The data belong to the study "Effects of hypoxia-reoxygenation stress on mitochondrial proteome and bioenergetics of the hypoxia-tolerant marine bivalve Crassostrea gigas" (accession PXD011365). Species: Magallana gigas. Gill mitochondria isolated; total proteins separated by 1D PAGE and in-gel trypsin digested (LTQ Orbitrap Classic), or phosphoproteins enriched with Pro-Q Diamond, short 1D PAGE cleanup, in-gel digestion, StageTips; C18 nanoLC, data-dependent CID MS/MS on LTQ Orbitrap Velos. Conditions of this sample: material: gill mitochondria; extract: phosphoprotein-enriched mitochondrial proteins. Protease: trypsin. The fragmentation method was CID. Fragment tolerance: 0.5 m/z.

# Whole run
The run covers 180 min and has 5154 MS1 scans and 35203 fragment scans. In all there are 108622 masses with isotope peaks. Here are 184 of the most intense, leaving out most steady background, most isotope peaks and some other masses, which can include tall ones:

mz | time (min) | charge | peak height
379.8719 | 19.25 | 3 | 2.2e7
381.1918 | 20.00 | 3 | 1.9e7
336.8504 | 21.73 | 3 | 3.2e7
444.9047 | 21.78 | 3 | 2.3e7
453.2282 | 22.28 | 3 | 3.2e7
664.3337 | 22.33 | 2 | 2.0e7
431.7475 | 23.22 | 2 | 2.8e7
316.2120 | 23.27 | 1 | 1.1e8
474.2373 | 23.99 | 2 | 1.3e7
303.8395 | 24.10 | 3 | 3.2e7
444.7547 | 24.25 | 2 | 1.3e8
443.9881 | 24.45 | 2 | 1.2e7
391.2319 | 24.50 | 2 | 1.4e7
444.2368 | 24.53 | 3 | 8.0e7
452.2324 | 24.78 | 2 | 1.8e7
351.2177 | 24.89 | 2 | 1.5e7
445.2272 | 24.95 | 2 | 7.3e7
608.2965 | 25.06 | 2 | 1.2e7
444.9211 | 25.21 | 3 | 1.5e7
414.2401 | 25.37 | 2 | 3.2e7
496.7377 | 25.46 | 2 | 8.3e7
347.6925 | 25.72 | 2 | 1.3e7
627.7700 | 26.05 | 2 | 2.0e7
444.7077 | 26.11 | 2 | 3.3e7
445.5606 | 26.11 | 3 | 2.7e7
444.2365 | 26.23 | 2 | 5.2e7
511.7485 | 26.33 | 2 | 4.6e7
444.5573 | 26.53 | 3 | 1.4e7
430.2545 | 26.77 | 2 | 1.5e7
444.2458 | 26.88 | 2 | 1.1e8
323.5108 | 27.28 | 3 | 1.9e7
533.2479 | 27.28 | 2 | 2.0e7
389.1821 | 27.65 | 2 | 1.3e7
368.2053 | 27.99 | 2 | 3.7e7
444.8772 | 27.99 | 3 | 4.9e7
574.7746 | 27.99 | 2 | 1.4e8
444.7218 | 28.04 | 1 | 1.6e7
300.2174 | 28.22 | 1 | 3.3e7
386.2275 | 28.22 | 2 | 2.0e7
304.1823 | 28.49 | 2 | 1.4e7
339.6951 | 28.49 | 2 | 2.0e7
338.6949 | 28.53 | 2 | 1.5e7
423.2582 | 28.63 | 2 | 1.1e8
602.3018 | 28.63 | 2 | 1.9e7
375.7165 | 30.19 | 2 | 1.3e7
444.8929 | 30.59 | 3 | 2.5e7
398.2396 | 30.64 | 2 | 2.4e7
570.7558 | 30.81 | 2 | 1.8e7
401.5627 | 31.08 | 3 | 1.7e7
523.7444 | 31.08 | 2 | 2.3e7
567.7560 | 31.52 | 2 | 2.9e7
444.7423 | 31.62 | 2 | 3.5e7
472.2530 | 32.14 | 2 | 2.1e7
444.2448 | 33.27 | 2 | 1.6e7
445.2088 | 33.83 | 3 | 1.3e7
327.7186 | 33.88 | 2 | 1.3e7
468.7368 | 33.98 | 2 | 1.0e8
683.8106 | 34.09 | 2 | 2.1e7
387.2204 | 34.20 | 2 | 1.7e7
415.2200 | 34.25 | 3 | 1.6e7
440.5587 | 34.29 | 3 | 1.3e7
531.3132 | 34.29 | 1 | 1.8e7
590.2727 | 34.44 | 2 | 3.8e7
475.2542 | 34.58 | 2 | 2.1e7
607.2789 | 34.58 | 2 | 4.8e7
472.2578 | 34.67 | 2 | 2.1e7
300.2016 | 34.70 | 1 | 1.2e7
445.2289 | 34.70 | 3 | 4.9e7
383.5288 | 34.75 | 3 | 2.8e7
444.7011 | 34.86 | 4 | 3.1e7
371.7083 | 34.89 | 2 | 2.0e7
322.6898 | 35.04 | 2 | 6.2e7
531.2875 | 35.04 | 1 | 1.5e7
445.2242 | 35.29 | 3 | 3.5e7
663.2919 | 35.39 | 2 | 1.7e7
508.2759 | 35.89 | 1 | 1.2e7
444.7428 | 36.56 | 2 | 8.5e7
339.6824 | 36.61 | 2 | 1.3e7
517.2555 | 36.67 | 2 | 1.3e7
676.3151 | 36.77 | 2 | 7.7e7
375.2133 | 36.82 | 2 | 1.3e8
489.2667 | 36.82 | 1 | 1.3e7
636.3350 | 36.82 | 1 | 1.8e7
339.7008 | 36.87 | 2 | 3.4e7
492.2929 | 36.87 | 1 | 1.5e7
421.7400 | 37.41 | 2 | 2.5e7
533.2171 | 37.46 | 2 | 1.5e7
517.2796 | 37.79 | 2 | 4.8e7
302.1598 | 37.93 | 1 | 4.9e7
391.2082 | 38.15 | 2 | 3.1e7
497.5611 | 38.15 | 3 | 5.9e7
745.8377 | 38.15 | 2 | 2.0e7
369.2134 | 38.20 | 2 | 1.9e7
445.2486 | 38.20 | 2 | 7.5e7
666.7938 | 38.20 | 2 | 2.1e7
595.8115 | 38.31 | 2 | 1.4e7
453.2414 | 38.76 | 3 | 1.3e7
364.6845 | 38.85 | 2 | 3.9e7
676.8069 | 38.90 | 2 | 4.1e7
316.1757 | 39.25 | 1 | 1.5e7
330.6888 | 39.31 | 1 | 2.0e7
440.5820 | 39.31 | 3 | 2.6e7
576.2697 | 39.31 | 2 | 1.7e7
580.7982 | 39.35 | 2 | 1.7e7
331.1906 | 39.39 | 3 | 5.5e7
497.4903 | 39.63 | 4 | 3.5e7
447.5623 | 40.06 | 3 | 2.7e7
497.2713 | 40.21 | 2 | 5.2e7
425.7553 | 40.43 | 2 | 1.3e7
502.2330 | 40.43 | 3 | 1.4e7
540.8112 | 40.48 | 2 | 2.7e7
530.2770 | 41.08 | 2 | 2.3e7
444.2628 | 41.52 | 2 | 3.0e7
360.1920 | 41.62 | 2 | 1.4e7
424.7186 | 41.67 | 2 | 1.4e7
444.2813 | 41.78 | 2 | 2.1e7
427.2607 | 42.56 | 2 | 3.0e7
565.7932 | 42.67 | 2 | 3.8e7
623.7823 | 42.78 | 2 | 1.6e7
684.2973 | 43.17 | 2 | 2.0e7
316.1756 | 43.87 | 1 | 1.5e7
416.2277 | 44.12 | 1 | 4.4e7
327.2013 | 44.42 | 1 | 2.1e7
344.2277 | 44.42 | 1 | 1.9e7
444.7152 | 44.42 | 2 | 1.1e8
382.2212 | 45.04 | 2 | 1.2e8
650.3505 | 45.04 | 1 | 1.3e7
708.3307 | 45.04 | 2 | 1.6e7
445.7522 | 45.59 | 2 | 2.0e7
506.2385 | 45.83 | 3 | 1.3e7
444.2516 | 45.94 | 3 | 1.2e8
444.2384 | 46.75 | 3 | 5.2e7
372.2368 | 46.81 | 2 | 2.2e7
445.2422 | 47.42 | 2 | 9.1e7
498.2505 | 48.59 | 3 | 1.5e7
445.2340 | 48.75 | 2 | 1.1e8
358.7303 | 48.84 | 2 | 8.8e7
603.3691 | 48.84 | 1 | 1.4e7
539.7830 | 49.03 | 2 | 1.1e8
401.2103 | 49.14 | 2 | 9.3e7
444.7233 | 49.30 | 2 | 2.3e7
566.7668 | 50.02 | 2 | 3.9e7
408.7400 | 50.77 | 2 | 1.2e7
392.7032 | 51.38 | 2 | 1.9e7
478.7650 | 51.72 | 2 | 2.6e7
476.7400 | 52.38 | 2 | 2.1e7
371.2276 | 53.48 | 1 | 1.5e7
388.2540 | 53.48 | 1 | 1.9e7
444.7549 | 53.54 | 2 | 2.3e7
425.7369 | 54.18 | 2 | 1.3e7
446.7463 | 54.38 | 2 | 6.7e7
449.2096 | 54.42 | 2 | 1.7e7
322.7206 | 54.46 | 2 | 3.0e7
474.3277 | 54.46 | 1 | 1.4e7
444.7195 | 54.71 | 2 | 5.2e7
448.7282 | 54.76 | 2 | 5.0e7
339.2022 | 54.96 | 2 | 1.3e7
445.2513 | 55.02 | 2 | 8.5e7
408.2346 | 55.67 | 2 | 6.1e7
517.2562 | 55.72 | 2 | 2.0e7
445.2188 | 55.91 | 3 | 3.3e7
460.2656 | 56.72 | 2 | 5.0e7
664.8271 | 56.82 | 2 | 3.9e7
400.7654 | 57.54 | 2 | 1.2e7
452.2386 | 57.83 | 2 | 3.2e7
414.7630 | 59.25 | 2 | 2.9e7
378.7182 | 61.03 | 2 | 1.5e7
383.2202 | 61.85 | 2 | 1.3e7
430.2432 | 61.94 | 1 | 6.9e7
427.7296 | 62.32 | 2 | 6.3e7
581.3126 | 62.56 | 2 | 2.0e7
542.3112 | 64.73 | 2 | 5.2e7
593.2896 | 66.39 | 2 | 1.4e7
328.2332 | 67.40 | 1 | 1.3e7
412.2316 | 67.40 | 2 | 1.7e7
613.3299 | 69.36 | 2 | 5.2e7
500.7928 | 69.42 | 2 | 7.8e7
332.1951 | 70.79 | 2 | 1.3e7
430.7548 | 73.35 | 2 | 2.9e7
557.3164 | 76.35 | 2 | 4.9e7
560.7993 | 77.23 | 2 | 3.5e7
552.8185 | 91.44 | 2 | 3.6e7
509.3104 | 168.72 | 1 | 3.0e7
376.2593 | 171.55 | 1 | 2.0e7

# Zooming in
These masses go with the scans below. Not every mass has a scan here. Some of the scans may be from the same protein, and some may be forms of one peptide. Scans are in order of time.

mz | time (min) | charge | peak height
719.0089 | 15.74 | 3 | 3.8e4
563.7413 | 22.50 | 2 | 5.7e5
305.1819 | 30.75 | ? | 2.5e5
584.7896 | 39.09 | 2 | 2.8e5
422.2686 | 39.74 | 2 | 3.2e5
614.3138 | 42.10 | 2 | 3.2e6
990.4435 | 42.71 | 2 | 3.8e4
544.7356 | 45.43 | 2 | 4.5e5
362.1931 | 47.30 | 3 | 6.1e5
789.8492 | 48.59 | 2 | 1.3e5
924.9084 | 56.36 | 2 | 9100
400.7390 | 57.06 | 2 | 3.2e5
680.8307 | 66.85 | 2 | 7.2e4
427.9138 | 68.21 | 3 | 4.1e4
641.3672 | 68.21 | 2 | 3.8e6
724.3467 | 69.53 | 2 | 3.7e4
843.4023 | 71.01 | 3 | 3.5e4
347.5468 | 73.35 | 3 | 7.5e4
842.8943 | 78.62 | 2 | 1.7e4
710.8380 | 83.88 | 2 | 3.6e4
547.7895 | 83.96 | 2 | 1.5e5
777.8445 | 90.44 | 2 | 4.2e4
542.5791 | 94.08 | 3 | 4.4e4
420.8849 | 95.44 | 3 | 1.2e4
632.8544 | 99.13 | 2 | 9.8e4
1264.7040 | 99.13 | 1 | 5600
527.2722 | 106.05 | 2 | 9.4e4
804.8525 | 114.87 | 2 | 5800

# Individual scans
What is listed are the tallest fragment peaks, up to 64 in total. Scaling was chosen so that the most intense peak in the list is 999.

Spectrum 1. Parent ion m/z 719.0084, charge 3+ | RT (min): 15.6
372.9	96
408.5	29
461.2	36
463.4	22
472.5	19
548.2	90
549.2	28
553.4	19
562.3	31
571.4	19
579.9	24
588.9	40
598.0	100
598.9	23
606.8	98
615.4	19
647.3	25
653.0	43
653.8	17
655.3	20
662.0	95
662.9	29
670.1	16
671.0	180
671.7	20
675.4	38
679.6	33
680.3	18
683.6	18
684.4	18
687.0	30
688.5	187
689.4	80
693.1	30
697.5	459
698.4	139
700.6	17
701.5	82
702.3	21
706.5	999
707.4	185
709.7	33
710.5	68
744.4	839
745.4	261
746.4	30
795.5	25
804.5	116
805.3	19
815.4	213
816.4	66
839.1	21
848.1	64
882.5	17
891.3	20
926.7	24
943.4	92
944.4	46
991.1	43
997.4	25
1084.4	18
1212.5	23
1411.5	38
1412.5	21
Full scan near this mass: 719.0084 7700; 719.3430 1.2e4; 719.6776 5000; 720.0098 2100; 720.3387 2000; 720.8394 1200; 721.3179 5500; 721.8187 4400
Candidate sequences: no confident match

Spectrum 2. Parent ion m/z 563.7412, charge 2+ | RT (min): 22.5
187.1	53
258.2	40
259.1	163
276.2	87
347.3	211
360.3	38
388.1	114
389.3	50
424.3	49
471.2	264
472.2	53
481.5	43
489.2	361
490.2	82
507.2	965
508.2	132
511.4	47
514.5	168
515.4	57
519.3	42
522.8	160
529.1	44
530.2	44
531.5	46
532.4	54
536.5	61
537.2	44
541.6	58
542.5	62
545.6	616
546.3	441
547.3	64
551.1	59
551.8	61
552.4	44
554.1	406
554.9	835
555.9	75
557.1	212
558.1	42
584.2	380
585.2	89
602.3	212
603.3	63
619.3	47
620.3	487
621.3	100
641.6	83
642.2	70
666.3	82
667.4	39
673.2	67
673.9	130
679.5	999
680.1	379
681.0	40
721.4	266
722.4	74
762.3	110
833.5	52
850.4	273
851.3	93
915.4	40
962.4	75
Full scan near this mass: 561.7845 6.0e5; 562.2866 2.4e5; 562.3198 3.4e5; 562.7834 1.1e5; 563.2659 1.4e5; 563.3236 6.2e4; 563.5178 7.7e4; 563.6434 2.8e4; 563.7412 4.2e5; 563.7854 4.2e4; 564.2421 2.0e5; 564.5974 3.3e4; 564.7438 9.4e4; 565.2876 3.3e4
Candidate sequences:
1. EM[Oxidation]ETLC[Carbamidomethyl]AEK - very strong
From: dihydropyrimidinase (A0A8W8MU82, Magallana gigas)
Annotated peaks:
y4 or b4	507.2
precursor-H2O++	554.9
y5	620.3
b4-H2O	489.2
y7	850.4
y6	721.4
b5-H2O or y5-H2O	602.3
y3	347.3
b2-H2O or y2-NH3	259.1
b3-H2O	388.1
b6-H2O	762.3
y5 M+1	621.3
y2	276.2
b4-H2O M+1	490.2
b8-H2O	962.4
y6 M+1	722.4
y2-H2O	258.2

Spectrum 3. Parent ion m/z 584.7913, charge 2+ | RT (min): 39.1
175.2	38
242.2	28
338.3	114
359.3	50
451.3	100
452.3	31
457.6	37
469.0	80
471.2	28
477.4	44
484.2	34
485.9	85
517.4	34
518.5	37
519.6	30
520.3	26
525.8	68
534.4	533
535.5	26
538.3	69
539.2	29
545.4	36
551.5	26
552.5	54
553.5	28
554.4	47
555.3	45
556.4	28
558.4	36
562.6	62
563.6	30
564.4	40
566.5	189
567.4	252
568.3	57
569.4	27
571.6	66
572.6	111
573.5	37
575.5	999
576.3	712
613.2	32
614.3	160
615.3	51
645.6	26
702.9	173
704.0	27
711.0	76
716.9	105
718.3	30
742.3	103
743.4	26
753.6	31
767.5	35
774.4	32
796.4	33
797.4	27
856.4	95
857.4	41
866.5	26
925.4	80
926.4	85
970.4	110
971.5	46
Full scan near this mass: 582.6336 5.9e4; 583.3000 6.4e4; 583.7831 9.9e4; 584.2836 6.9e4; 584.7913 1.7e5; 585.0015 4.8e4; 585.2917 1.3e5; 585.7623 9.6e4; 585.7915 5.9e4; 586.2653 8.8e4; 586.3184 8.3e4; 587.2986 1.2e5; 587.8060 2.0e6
Candidate sequences:
1. TPNNQYIYR - very strong
From: Uncharacterized protein (A0A8W8LQE4, Magallana gigas)
Annotated peaks:
precursor-H2O++	575.5
y8++	534.4
y4	614.3
y2	338.3
y7	970.4
y5	742.3
y3	451.3
y6	856.4
y7++	485.9
b5-NH3	538.3
y4 M+1	615.3
y7 M+1	971.5
y6 M+1	857.4
y1	175.2
y3 M+1	452.3
b6	718.3
b5-NH3 M+1	539.2
y5 M+1	743.4

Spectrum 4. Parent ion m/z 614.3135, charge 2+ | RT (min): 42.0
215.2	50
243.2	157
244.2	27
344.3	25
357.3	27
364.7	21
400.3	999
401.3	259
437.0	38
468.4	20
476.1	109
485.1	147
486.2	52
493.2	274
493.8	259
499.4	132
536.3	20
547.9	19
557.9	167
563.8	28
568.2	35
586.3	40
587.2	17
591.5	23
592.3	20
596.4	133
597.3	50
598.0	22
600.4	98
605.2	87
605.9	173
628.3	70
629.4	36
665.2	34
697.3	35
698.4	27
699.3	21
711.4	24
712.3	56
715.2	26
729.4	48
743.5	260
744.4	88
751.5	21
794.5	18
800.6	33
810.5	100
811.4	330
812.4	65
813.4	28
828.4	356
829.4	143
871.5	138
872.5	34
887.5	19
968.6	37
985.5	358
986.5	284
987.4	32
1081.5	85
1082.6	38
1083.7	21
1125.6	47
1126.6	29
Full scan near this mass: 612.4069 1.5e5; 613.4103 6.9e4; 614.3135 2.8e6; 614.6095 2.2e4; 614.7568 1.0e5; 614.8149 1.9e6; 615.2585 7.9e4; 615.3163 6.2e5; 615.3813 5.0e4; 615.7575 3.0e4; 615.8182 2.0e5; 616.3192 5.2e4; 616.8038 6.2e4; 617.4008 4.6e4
Candidate sequences:
1. IENQDEVPGVK - very strong
From: dihydropyrimidinase (A0A8W8MU82, Magallana gigas)
Annotated peaks:
y4	400.3
y9	985.5
b7	828.4
b7-NH3	811.4
y9 M+1	986.5
y9++	493.2
y7	743.5
y4 M+1	401.3
y10++	557.9
b2	243.2
b4	485.1
b7 M+1	829.4
y8	871.5
y5	499.4
b7-H2O	810.5
b5	600.4
y7 M+1	744.4
precursor-H2O++	605.2
b10	1081.5
y6	628.3
b7-NH3 M+1	812.4
b6-NH3	712.3
b4 M+1	486.2
a2	215.2
b6	729.4
b10 M+1	1082.6
y9-NH3	968.6
y6 M+1	629.4
y8 M+1	872.5
b3	357.3
b6-H2O	711.4
b4-NH3	468.4

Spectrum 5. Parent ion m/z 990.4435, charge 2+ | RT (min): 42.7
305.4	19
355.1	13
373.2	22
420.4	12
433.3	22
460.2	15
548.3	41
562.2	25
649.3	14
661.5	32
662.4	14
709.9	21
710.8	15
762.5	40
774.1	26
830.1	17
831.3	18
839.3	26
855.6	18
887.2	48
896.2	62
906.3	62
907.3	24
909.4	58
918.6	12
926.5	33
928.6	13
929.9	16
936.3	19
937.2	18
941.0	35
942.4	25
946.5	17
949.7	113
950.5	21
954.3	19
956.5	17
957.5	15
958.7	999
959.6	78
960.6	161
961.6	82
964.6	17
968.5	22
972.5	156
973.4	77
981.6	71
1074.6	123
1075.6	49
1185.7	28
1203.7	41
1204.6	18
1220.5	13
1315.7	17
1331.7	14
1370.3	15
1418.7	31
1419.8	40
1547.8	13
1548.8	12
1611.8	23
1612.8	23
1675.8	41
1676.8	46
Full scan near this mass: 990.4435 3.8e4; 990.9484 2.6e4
Candidate sequences:
1. [Acetyl]-M[Oxidation]NEESQENPTTLKDGTK - very strong
From: TraB domain-containing protein (A0A8W8M6V3, Magallana gigas)
Annotated peaks:
y9	960.6
y10	1074.6
y9 M+1	961.6
precursor-H2O++	981.6
b7	906.3
y16++	896.2
y10 M+1	1075.6
y15	1676.8
y5	548.3
y11	1203.7
b14	1675.8
y7	762.5
y6	661.5
y13	1418.7
y11-H2O	1185.7
b4	562.2
b7 M+1	907.3
b3	433.3
y13++	709.9
y11 M+1	1204.6
y6 M+1	662.4
b5	649.3

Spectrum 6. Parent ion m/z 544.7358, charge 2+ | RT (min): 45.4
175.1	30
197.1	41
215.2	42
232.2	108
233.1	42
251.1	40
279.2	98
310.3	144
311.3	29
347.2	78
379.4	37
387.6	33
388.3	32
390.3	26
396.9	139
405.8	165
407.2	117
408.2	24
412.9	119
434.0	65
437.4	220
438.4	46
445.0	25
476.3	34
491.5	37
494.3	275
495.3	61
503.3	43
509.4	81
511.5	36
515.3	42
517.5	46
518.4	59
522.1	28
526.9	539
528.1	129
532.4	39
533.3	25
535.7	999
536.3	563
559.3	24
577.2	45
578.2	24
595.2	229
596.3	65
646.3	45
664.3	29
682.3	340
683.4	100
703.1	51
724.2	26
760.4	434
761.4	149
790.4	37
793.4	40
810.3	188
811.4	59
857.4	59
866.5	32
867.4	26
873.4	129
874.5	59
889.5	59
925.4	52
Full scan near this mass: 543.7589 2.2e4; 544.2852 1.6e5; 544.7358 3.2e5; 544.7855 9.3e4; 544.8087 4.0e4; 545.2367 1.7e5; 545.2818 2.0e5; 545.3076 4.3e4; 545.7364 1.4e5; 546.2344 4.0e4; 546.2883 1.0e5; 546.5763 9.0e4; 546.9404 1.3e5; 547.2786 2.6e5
Candidate sequences:
1. YDQSTFDGR - very strong
From: Sidoreflexin (CGI_10025051, K1RJ31, Magallana gigas)
Annotated peaks:
precursor-H2O++	535.7
y6	682.3
y4 or b4	494.3
b5 or y5	595.2
y7	810.3
y7++	405.8
y7-H2O++	396.9
b3	407.2
y2	232.2
y6 M+1	683.4
b2	279.2
y3	347.2
y7 M+1	811.4
b7	857.4
y8	925.4
y2-NH3	215.2
y7-NH3	793.4
a2	251.1
y1	175.1
y6-H2O	664.3
b6-H2O	724.2
b3 M+1	408.2

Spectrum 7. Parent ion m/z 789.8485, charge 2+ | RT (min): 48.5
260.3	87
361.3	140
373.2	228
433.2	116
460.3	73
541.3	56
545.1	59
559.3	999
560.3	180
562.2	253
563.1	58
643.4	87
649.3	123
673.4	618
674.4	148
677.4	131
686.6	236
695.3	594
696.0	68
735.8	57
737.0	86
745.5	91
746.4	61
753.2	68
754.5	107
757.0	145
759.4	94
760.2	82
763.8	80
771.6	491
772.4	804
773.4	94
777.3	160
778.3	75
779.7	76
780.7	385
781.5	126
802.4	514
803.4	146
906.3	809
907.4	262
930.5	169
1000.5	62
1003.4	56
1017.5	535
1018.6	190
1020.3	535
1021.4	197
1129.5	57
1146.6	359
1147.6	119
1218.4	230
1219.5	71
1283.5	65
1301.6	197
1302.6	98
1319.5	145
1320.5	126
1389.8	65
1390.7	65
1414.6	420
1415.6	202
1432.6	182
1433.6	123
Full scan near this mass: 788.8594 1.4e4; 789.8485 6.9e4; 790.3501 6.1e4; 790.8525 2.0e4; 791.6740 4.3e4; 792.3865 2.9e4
Against scan 5, the neutral mass is about 401.19 Da lighter. The peaks in common include scan 5's b3, b4, b5 and b7. Moved by the same mass: that scan's y6 to 260.3 (y2 here), y7 to 361.3 (y3 here), y9 to 559.3 (y5 here), y10 to 673.4 (y6 here), y11 to 802.4 (y7 here).
Candidate sequences:
1. [Acetyl]-M[Oxidation]NEESQENPTTLK - very strong
From: TraB domain-containing protein (A0A8W8M6V3, Magallana gigas)
Annotated peaks:
y5	559.3
b7	906.3
y6	673.4
y12++	695.3
y9	1017.5
b8	1020.3
y7	802.4
b12-H2O	1414.6
precursor-H2O++	780.7
y10	1146.6
b7 M+1	907.4
b4	562.2
b10	1218.4
b12-H2O M+1	1415.6
b8 M+1	1021.4
b11-H2O	1301.6
y9 M+1	1018.6
b12	1432.6
y5 M+1	560.3
y8	930.5
b6	777.3
y6 M+1	674.4
y7 M+1	803.4
b11	1319.5
y3	361.3
b11 M+1	1320.5
b12 M+1	1433.6
b5	649.3
y10 M+1	1147.6
b3	433.2
b11-H2O M+1	1302.6
y2	260.3
b6 M+1	778.3
b10 M+1	1219.5
y12 M+1	1390.7
y12	1389.8
y9-NH3	1000.5
b4-NH3	545.1
b4 M+1	563.1
y10-NH3	1129.5
b8-NH3	1003.4
y5-H2O	541.3

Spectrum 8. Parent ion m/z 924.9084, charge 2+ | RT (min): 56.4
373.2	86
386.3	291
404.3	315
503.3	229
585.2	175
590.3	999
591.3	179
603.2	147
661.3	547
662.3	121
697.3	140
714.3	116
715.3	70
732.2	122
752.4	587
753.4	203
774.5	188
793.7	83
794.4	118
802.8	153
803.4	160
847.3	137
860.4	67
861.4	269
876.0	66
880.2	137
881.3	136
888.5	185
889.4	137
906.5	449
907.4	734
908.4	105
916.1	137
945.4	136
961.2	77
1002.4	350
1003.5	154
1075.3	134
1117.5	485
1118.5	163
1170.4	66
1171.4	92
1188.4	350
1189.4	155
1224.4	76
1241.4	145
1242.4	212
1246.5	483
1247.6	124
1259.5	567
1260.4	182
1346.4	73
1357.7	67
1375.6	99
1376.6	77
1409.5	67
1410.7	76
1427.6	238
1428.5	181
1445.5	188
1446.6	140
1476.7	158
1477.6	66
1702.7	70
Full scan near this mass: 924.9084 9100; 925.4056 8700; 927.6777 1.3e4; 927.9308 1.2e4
Candidate sequences:
1. DEQTEEDGGNLASVEQK - very strong
From: TraB domain-containing protein (A0A8W8M6V3, Magallana gigas)
Annotated peaks:
y5	590.3
b12	1259.5
y6	661.3
y11	1117.5
y12	1246.5
y10	1002.4
b11	1188.4
y3	404.3
y3-H2O	386.3
b14-H2O	1427.6
y4	503.3
b12-NH3	1242.4
y7	774.5
b14	1445.5
y8	888.5
b12 M+1	1260.4
y5 M+1	591.3
b5-H2O	585.2
y11 M+1	1118.5
y14	1476.7
b11 M+1	1189.4
y10 M+1	1003.5
y15++	802.8
b5	603.2
b12-H2O	1241.4
b14 M+1	1446.6
b7	847.3
precursor-H2O++	916.1
y9	945.4
b10	1075.3
y12 M+1	1247.6
b6	732.2
y6 M+1	662.3
b6-H2O	714.3
y13	1375.6
b11-NH3	1171.4
b3	373.2
b9	961.2
y13 M+1	1376.6
b13	1346.4
b16	1702.7
y13-H2O	1357.7
y14 M+1	1477.6
b11-H2O	1170.4

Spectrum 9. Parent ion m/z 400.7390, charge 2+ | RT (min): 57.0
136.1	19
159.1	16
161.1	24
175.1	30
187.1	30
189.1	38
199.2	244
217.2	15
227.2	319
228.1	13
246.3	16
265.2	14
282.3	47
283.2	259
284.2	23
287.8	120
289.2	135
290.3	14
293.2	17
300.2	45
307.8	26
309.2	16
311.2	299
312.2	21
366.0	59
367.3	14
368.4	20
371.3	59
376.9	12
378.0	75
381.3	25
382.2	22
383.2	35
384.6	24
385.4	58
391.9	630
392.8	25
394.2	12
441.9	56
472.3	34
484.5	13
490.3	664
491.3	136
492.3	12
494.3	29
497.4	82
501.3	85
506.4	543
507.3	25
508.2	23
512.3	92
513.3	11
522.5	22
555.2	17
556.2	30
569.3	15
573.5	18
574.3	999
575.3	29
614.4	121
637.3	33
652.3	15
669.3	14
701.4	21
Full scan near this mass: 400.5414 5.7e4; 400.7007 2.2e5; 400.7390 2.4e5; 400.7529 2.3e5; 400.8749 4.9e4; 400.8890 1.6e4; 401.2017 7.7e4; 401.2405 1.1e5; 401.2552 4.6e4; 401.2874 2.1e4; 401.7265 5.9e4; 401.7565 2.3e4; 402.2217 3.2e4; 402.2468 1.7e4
Candidate sequences: no peptide assigned

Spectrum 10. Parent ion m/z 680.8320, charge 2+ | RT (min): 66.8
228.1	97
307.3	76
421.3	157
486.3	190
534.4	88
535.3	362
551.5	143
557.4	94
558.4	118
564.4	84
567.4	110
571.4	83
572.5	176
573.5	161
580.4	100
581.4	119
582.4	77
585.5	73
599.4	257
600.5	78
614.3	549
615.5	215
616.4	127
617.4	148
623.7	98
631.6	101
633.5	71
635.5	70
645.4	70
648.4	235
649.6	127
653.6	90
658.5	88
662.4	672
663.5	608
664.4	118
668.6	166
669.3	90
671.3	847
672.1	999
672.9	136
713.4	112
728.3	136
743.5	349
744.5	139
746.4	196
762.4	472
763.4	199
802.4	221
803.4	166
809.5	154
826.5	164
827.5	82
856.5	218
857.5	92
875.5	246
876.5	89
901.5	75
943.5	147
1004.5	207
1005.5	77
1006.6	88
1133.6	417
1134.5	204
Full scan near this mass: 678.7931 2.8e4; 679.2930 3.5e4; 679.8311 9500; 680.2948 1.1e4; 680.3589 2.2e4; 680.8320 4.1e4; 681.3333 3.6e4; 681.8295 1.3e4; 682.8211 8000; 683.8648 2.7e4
Candidate sequences:
1. NIEELNLNNC[Carbamidomethyl]K - very strong
From: F-box/LRR-repeat protein 2 (A0A8W8NN72, Magallana gigas)
Annotated peaks:
precursor-H2O++	672.1
y6	762.4
y9	1133.6
y4	535.3
b5	599.4
y7	875.5
y5	648.4
y8	1004.5
y9 M+1	1134.5
y6 M+1	763.4
b4	486.3
b7	826.5
y3	421.3
b7-NH3	809.5
y5 M+1	649.6
b5-H2O	581.4
b6	713.4
y9++	567.4
b2	228.1
y7 M+1	876.5
a5	571.4
b7 M+1	827.5
b5 M+1	600.5
y8 M+1	1005.5
y2	307.3

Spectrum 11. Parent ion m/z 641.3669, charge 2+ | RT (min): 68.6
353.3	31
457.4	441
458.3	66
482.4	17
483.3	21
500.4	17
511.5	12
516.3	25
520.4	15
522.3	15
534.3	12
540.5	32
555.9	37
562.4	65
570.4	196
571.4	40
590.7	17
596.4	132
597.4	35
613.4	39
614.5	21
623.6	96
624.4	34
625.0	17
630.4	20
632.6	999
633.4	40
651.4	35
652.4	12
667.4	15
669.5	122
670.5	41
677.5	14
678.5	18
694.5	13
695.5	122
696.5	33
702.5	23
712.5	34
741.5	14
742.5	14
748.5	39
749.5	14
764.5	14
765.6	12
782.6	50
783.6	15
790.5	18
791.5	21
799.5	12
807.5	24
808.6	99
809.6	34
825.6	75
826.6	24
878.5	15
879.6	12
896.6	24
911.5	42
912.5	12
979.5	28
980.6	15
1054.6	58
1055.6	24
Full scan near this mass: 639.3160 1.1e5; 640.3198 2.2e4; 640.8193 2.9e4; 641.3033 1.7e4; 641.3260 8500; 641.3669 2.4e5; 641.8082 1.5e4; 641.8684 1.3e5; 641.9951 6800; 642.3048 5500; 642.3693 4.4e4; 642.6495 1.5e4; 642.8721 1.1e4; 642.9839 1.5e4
Candidate sequences:
1. QVGTNLVIPGGAR - very strong
From: dihydropyrimidinase (A0A8W8MU82, Magallana gigas)
Annotated peaks:
precursor-H2O++	632.6
y5	457.4
y6	570.4
b6-NH3	596.4
b7-NH3	695.5
y7	669.5
b8-NH3	808.6
b8	825.6
y5 M+1	458.3
y11	1054.6
y8	782.6
y7 M+1	670.5
y6 M+1	571.4
b6	613.4
b6-NH3 M+1	597.4
b7	712.5
b8-NH3 M+1	809.6
b7-NH3 M+1	696.5
b10	979.5
y11 M+1	1055.6
b8 M+1	826.6
y9	896.6
b8-H2O	807.5
b5-NH3	483.3
y8 M+1	783.6

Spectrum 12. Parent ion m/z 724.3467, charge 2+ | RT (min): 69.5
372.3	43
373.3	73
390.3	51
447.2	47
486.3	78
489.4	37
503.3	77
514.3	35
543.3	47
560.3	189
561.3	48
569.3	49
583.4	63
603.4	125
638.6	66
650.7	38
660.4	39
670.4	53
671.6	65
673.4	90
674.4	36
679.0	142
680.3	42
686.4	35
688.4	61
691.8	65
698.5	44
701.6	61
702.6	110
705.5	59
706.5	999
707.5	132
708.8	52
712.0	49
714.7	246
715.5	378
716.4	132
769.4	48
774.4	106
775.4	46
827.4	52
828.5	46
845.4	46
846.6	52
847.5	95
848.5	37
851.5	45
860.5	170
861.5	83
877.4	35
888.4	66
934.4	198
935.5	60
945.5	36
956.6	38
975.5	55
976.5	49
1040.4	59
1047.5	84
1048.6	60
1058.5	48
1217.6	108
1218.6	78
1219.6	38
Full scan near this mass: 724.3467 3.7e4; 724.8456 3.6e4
Candidate sequences: no reliable match

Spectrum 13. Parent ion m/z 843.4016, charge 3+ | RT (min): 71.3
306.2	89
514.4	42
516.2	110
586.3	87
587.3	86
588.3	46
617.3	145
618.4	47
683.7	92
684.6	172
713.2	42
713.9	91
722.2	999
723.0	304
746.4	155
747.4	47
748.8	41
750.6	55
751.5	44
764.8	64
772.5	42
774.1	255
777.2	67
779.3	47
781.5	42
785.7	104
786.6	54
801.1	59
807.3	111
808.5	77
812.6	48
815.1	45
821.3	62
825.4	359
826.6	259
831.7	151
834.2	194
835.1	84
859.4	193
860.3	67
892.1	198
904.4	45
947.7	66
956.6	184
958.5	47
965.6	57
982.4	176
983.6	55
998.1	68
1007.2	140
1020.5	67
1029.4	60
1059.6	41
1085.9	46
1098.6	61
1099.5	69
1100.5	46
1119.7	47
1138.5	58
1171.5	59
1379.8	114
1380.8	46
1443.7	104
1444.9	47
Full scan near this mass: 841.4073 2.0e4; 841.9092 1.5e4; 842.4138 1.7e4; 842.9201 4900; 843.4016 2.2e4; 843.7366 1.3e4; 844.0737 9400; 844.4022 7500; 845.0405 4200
Candidate sequences:
1. QREENPDLPETC[Carbamidomethyl]TVLETPQGSK - strong
From: TraB domain-containing protein (A0A8W8M6V3, Magallana gigas)
Annotated peaks:
y14++	774.1
b15++	892.1
y8	859.4
b16++	956.6
b8	982.4
y7	746.4
y6	617.3
b17++	1007.2
y5	516.2
b13++	785.7
b17-H2O++	998.1
y8 M+1	860.3
y14-H2O++	764.8
b8 M+1	983.6
y7 M+1	747.4
y9	958.5
b19++	1119.7
y6 M+1	618.4
y10	1059.6

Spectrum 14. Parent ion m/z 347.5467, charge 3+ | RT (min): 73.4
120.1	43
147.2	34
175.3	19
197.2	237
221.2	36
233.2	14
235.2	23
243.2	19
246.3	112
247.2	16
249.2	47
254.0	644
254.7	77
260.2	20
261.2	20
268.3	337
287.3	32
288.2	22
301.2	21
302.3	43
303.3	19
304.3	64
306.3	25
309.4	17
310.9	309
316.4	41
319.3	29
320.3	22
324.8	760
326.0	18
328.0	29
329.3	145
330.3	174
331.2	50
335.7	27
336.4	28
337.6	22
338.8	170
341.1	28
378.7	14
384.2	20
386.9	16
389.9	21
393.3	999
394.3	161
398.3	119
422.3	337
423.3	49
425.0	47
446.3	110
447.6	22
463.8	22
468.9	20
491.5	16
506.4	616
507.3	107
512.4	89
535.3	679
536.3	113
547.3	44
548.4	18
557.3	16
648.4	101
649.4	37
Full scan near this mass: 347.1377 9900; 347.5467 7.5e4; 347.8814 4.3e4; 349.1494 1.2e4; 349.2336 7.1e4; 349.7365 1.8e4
Candidate sequences:
1. YRKSLVFK - moderate
From: Elongation of very long chain fatty acids protein (A0A8W8NFD2, Magallana gigas), if the peptide is right
Annotated peaks:
y3	393.3
b5++	324.8
b4	535.3
y4++	254.0
y4	506.4
b4++	268.3
y3++	197.2
y3 M+1	394.3
b4 M+1	536.3
y4 M+1	507.3
b5	648.4
imm. F	120.1
b5 M+1	649.4
y1	147.2

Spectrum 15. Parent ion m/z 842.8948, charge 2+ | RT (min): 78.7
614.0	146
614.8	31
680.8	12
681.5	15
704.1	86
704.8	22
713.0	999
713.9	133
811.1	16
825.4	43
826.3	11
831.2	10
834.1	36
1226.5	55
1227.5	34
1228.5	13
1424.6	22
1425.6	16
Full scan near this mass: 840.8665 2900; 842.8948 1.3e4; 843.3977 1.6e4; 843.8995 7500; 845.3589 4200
Candidate sequences:
1. FIPTPC[Propionamide]NAEM[Oxidation]VYGR - very weak
From: dihydropyrimidinase (A0A8W8MU82, Magallana gigas), if the peptide is right
Annotated peaks:
y12++	713.0
y10++	614.0
y12-H2O++	704.1
y10	1226.5
precursor-H2O++	834.1
y10 M+1	1227.5
y12	1424.6
y12 M+1	1425.6

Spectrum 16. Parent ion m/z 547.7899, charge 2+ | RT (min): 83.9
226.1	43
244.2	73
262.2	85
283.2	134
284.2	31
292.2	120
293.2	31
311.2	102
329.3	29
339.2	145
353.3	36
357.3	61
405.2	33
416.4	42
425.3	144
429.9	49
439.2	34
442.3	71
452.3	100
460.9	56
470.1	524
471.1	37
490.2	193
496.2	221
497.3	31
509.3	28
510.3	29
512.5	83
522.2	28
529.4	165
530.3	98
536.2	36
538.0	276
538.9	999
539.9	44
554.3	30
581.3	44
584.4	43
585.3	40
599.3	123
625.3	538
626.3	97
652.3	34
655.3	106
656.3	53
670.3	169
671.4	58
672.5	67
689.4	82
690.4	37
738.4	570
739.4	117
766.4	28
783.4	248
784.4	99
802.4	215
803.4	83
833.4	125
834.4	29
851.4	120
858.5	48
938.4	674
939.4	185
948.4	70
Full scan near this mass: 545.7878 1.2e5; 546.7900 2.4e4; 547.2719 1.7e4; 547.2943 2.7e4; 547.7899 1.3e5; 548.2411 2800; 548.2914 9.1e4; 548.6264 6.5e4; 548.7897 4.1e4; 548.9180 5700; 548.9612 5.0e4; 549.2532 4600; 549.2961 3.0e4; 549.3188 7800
Candidate sequences:
1. GVSLLEAYDK - very strong
From: dihydropyrimidinase (A0A8W8MU82, Magallana gigas)
Annotated peaks:
precursor-H2O++	538.9
y8	938.4
y6	738.4
y5	625.3
y8++	470.1
y4	496.2
y8 M+1	939.4
b7	670.3
b4-H2O	339.2
y3	425.3
b8	833.4
b6	599.3
y7	851.4
y6 M+1	739.4
b5-H2O	452.3
y5 M+1	626.3
y2	262.2
a5	442.3
b9	948.4
b4	357.3
b7 M+1	671.4
b6-H2O	581.3
b3-H2O	226.1
b7-H2O	652.3
y4 M+1	497.3
a4	329.3

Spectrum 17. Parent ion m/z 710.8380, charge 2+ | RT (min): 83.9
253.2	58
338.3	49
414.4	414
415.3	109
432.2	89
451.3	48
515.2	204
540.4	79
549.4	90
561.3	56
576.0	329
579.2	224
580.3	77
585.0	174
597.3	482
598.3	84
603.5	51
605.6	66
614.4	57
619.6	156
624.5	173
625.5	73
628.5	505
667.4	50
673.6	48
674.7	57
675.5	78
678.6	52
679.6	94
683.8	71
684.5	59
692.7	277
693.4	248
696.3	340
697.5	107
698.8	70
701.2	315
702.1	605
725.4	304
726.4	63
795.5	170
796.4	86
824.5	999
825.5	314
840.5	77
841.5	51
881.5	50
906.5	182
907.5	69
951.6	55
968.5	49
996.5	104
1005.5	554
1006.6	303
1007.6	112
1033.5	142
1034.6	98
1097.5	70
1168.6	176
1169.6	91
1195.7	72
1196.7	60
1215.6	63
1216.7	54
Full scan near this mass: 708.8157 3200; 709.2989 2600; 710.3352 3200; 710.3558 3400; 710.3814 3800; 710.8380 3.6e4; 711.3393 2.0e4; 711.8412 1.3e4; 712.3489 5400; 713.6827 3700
Candidate sequences:
1. RDENPIVGDTASF - very strong
From: dihydropyrimidinase (A0A8W8MU82, Magallana gigas)
Annotated peaks:
b7	824.5
precursor-H2O++	702.1
b12++	628.5
y6	597.3
y7	696.3
b7 M+1	825.5
b6	725.4
y6-H2O	579.2
b4	515.2
y9	906.5
b11	1168.6
b11++	585.0
y7 M+1	697.5
b9	996.5
b11 M+1	1169.6
b10++	549.4
y6 M+1	598.3
y5	540.4
y6-H2O M+1	580.3
b10	1097.5
y9 M+1	907.5
b6 M+1	726.4
y2	253.2
b8	881.5
a9	968.5

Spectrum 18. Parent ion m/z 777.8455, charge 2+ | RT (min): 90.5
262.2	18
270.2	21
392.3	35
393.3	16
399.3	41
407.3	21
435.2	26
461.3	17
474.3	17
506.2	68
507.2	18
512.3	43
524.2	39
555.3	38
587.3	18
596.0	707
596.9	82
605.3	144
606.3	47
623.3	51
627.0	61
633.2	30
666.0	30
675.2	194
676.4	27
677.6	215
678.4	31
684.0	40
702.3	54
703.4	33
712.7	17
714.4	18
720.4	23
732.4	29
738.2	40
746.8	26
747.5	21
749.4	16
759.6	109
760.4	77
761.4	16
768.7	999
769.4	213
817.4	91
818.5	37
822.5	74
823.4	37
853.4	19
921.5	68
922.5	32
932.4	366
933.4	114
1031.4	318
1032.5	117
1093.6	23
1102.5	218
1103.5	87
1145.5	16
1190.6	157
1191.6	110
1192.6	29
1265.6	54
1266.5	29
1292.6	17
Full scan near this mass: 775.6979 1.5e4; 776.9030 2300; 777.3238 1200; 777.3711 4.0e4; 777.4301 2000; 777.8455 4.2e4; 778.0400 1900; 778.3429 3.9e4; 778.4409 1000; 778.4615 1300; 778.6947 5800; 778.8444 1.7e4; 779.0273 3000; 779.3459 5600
Candidate sequences:
1. MGTYAVDDFYSGTK - very strong
From: dihydropyrimidinase (A0A8W8MU82, Magallana gigas)
Annotated peaks:
precursor-H2O++	768.7
y8	932.4
y9	1031.4
y10	1102.5
b6-H2O	605.3
y9 M+1	1032.5
y8 M+1	933.4
y7	817.4
y10 M+1	1103.5
b5-H2O	506.2
y6	702.3
y11	1265.6
b6	623.3
b6-H2O M+1	606.3
y12++	684.0
b7	738.2
b5	524.2
y5	555.3
y7 M+1	818.5
y4	392.3
y11 M+1	1266.5
b4-H2O	435.2
b7-H2O	720.4
b8	853.4
b10-H2O	1145.5

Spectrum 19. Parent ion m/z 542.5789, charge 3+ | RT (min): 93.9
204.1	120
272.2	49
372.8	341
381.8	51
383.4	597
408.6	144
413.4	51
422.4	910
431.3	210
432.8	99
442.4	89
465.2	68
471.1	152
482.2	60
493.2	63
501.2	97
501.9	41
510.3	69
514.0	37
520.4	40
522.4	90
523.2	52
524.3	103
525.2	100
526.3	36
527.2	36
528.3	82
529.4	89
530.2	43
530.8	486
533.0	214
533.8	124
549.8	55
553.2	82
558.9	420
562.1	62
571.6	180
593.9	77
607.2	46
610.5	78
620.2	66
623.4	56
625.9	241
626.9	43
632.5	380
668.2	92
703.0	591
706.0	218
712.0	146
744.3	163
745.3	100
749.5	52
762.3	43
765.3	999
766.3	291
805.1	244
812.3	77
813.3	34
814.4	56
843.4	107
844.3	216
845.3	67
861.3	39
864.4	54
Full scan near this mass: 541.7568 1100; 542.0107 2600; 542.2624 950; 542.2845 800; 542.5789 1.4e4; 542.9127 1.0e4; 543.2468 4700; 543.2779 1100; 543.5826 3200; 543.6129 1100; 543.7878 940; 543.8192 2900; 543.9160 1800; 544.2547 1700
Candidate sequences:
1. QSFFDHVPDAYDGK - very strong
From: dihydropyrimidinase (A0A8W8MU82, Magallana gigas)
Annotated peaks:
y7	765.3
y7++	383.4
b12-H2O++	703.0
y10++	558.9
y11++	632.5
y7 M+1	766.3
y12++	706.0
b7++	431.3
b6-H2O	744.3
b12++	712.0
y2	204.1
b7-H2O	843.4
b6-H2O M+1	745.3
y8++	432.8
y9++	501.2
y6	668.2
y5	553.2
b9-H2O++	528.3
b4	510.3
y4	482.2
y8	864.4
y13++	749.5
b5-H2O	607.2
b6	762.3
b7	861.3

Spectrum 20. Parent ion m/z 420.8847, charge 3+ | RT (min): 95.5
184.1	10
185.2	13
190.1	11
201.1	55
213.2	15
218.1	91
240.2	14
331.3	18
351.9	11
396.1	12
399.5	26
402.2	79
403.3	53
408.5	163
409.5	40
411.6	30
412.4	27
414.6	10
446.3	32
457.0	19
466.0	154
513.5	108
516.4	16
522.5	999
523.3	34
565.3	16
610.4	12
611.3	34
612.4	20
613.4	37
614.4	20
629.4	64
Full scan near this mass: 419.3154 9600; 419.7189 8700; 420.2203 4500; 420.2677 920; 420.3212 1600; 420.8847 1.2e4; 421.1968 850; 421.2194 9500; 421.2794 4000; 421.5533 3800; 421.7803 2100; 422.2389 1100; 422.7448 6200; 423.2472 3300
Candidate sequences:
1. GC[Carbamidomethyl]LDLHTFIGK - very strong
From: F-box/LRR-repeat protein 2 (A0A8W8NN72, Magallana gigas)
Annotated peaks:
y9++	522.5
y7++	408.5
y8++	466.0
y9-H2O++	513.5
b2	218.1
y10+++	402.2
b4	446.3

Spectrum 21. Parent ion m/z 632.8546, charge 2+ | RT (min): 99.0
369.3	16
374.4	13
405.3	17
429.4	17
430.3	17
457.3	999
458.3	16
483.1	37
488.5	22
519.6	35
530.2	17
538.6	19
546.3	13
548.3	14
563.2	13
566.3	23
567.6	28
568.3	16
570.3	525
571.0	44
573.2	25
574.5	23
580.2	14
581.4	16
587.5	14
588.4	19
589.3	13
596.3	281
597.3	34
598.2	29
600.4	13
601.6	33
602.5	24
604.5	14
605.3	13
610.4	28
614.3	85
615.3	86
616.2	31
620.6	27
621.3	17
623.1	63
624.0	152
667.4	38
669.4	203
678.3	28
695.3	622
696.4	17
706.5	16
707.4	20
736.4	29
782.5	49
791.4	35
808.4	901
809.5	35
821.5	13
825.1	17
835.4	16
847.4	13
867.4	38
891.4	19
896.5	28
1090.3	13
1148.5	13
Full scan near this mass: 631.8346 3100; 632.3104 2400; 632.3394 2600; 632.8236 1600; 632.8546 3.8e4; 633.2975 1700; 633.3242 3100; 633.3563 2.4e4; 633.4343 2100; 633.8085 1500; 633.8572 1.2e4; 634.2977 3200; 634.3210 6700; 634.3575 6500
Relative to scan 11, the neutral mass is about 17.02 Da lighter. Recurring here: scan 11's y5, y6, y7, y8 and y9. Moved by the same mass: that scan's b6 to 596.3, b7 to 695.3, b8 to 808.4.
Candidate sequences:
1. [Gln->pyro-Glu]-QVGTNLVIPGGAR - very strong
From: dihydropyrimidinase (A0A8W8MU82, Magallana gigas)
Annotated peaks:
y5	457.3
b8	808.4
b7	695.3
y6	570.3
b6	596.3
y7	669.4
precursor-H2O++	624.0
y8	782.5
a7	667.4
b5	483.1
b8 M+1	809.5
b8-NH3	791.4
b6 M+1	597.3
b7-NH3	678.3
y9	896.5
b7 M+1	696.4
y5 M+1	458.3

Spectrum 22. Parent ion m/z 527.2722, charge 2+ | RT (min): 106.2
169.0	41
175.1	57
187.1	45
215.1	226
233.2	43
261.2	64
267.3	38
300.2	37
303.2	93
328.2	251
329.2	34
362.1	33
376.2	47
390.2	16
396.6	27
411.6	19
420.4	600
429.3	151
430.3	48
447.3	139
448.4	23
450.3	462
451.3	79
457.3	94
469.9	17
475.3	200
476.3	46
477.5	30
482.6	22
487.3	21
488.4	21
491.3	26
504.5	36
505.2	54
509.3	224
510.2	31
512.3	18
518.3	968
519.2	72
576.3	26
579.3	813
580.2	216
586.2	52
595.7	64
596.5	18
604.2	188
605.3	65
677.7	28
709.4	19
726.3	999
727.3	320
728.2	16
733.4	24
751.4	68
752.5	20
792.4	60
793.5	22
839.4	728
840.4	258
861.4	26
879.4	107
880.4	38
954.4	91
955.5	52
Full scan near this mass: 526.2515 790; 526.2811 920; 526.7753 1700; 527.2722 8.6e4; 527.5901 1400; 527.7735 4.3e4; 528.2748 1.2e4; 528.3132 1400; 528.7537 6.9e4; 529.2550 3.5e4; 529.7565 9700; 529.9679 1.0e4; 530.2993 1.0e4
Candidate sequences:
1. VDLFEFQR - very strong
From: F-box/LRR-repeat protein 2 (A0A8W8NN72, Magallana gigas)
Annotated peaks:
y5	726.3
precursor-H2O++	518.3
y4	579.3
y6	839.4
y6++	420.4
y3	450.3
y5 M+1	727.3
y6 M+1	840.4
b3	328.2
b2	215.1
y4 M+1	580.2
b4	475.3
b5	604.2
a4	447.3
b7	879.4
b4-H2O	457.3
y2	303.2
y7	954.4
y3 M+1	451.3
b6	751.4
b5 M+1	605.3
y1	175.1
b5-H2O	586.2
y7 M+1	955.5
b4 M+1	476.3
a2	187.1
b7 M+1	880.4
a3	300.2
b7-H2O	861.4
b6-H2O	733.4
b6 M+1	752.5

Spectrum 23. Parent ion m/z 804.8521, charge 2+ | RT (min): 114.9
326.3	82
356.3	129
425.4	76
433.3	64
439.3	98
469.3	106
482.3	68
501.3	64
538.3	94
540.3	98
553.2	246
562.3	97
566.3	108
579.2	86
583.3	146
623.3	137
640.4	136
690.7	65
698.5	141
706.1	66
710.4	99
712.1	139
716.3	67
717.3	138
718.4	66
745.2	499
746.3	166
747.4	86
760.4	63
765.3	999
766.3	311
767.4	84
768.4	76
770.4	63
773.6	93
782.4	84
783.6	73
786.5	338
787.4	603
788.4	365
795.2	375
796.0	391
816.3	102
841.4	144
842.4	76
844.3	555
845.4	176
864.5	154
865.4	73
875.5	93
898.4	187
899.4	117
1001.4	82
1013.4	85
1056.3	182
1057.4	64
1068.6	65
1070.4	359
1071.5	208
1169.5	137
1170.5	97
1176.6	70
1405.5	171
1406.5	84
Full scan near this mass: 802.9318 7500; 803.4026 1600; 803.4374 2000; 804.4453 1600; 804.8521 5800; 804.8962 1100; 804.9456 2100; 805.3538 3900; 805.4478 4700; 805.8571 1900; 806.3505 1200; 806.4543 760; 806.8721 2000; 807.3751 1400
Relative to scan 19, this peptide measures about 17.03 Da lighter. The peaks in common include scan 19's y4, y5, y7, y8 and y9++. Shifted by that mass: that scan's b6 to 745.2, b7 to 844.3.
Candidate sequences:
1. [Gln->pyro-Glu]-QSFFDHVPDAYDGK - very strong
From: dihydropyrimidinase (A0A8W8MU82, Magallana gigas)
Annotated peaks:
y7	765.3
b7	844.3
b6	745.2
precursor-H2O++	796.0
y7 M+1	766.3
y5	553.2
b9	1056.3
b7 M+1	845.4
b12	1405.5
b6 M+1	746.3
y8	864.5
a6	717.3
b12 M+1	1406.5
y9	1001.4
y8 M+1	865.4
y4	482.3
y9++	501.3
b9 M+1	1057.4

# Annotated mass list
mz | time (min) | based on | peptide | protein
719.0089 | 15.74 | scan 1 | unknown | -
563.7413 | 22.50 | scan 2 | EM[Oxidation]ETLC[Carbamidomethyl]AEK | dihydropyrimidinase (A0A8W8MU82)
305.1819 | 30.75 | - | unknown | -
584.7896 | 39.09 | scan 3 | TPNNQYIYR | Uncharacterized protein (A0A8W8LQE4)
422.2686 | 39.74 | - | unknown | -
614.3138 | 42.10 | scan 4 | IENQDEVPGVK | dihydropyrimidinase (A0A8W8MU82)
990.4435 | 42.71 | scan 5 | [Acetyl]-M[Oxidation]NEESQENPTTLKDGTK | TraB domain-containing protein (A0A8W8M6V3)
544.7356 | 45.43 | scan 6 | YDQSTFDGR | Sidoreflexin (K1RJ31)
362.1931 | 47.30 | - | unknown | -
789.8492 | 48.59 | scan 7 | [Acetyl]-M[Oxidation]NEESQENPTTLK | TraB domain-containing protein (A0A8W8M6V3)
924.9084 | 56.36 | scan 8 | DEQTEEDGGNLASVEQK | TraB domain-containing protein (A0A8W8M6V3)
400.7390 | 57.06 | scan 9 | unknown | -
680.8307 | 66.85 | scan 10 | NIEELNLNNC[Carbamidomethyl]K | F-box/LRR-repeat protein 2 (A0A8W8NN72)
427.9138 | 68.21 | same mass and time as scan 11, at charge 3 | QVGTNLVIPGGAR | dihydropyrimidinase (A0A8W8MU82)
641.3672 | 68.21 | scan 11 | QVGTNLVIPGGAR | dihydropyrimidinase (A0A8W8MU82)
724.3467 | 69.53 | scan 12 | unknown | -
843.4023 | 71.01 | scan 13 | QREENPDLPETC[Carbamidomethyl]TVLETPQGSK | TraB domain-containing protein (A0A8W8M6V3)
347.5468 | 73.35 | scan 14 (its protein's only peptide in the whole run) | YRKSLVFK (uncertain) | Elongation of very long chain fatty acids protein (A0A8W8NFD2), if the peptide is right (rests on one peptide)
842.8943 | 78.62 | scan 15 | FIPTPC[Propionamide]NAEM[Oxidation]VYGR (only a guess) | dihydropyrimidinase (A0A8W8MU82), if the peptide is right
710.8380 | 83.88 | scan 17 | RDENPIVGDTASF | dihydropyrimidinase (A0A8W8MU82)
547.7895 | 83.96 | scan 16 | GVSLLEAYDK | dihydropyrimidinase (A0A8W8MU82)
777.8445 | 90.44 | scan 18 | MGTYAVDDFYSGTK | dihydropyrimidinase (A0A8W8MU82)
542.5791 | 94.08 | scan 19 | QSFFDHVPDAYDGK | dihydropyrimidinase (A0A8W8MU82)
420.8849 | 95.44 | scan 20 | GC[Carbamidomethyl]LDLHTFIGK | F-box/LRR-repeat protein 2 (A0A8W8NN72)
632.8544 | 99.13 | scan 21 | [Gln->pyro-Glu]-QVGTNLVIPGGAR | dihydropyrimidinase (A0A8W8MU82)
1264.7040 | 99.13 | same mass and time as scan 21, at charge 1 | [Gln->pyro-Glu]-QVGTNLVIPGGAR | dihydropyrimidinase (A0A8W8MU82)
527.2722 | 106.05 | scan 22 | VDLFEFQR | F-box/LRR-repeat protein 2 (A0A8W8NN72)
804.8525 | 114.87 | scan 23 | [Gln->pyro-Glu]-QSFFDHVPDAYDGK | dihydropyrimidinase (A0A8W8MU82)

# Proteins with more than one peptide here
- Scans 2, 4, 11, 16, 17, 18, 19, 21 and 23: 7 peptides of dihydropyrimidinase (A0A8W8MU82, Magallana gigas). These scans cover residues 36-49, 160-172, 197-210, 229-238, 267-275 and 622-645 of its 695 residues. Scan 15 may belong here too.
- Scans 5, 7, 8 and 13: 4 peptides of TraB domain-containing protein (A0A8W8M6V3, Magallana gigas). These scans cover residues 28-44, 46-62 and 105-126 of its 407 residues.
- Scans 10, 20 and 22: 3 peptides of F-box/LRR-repeat protein 2 (A0A8W8NN72, Magallana gigas). These scans cover residues 70-77, 120-130 and 195-205 of its 447 residues.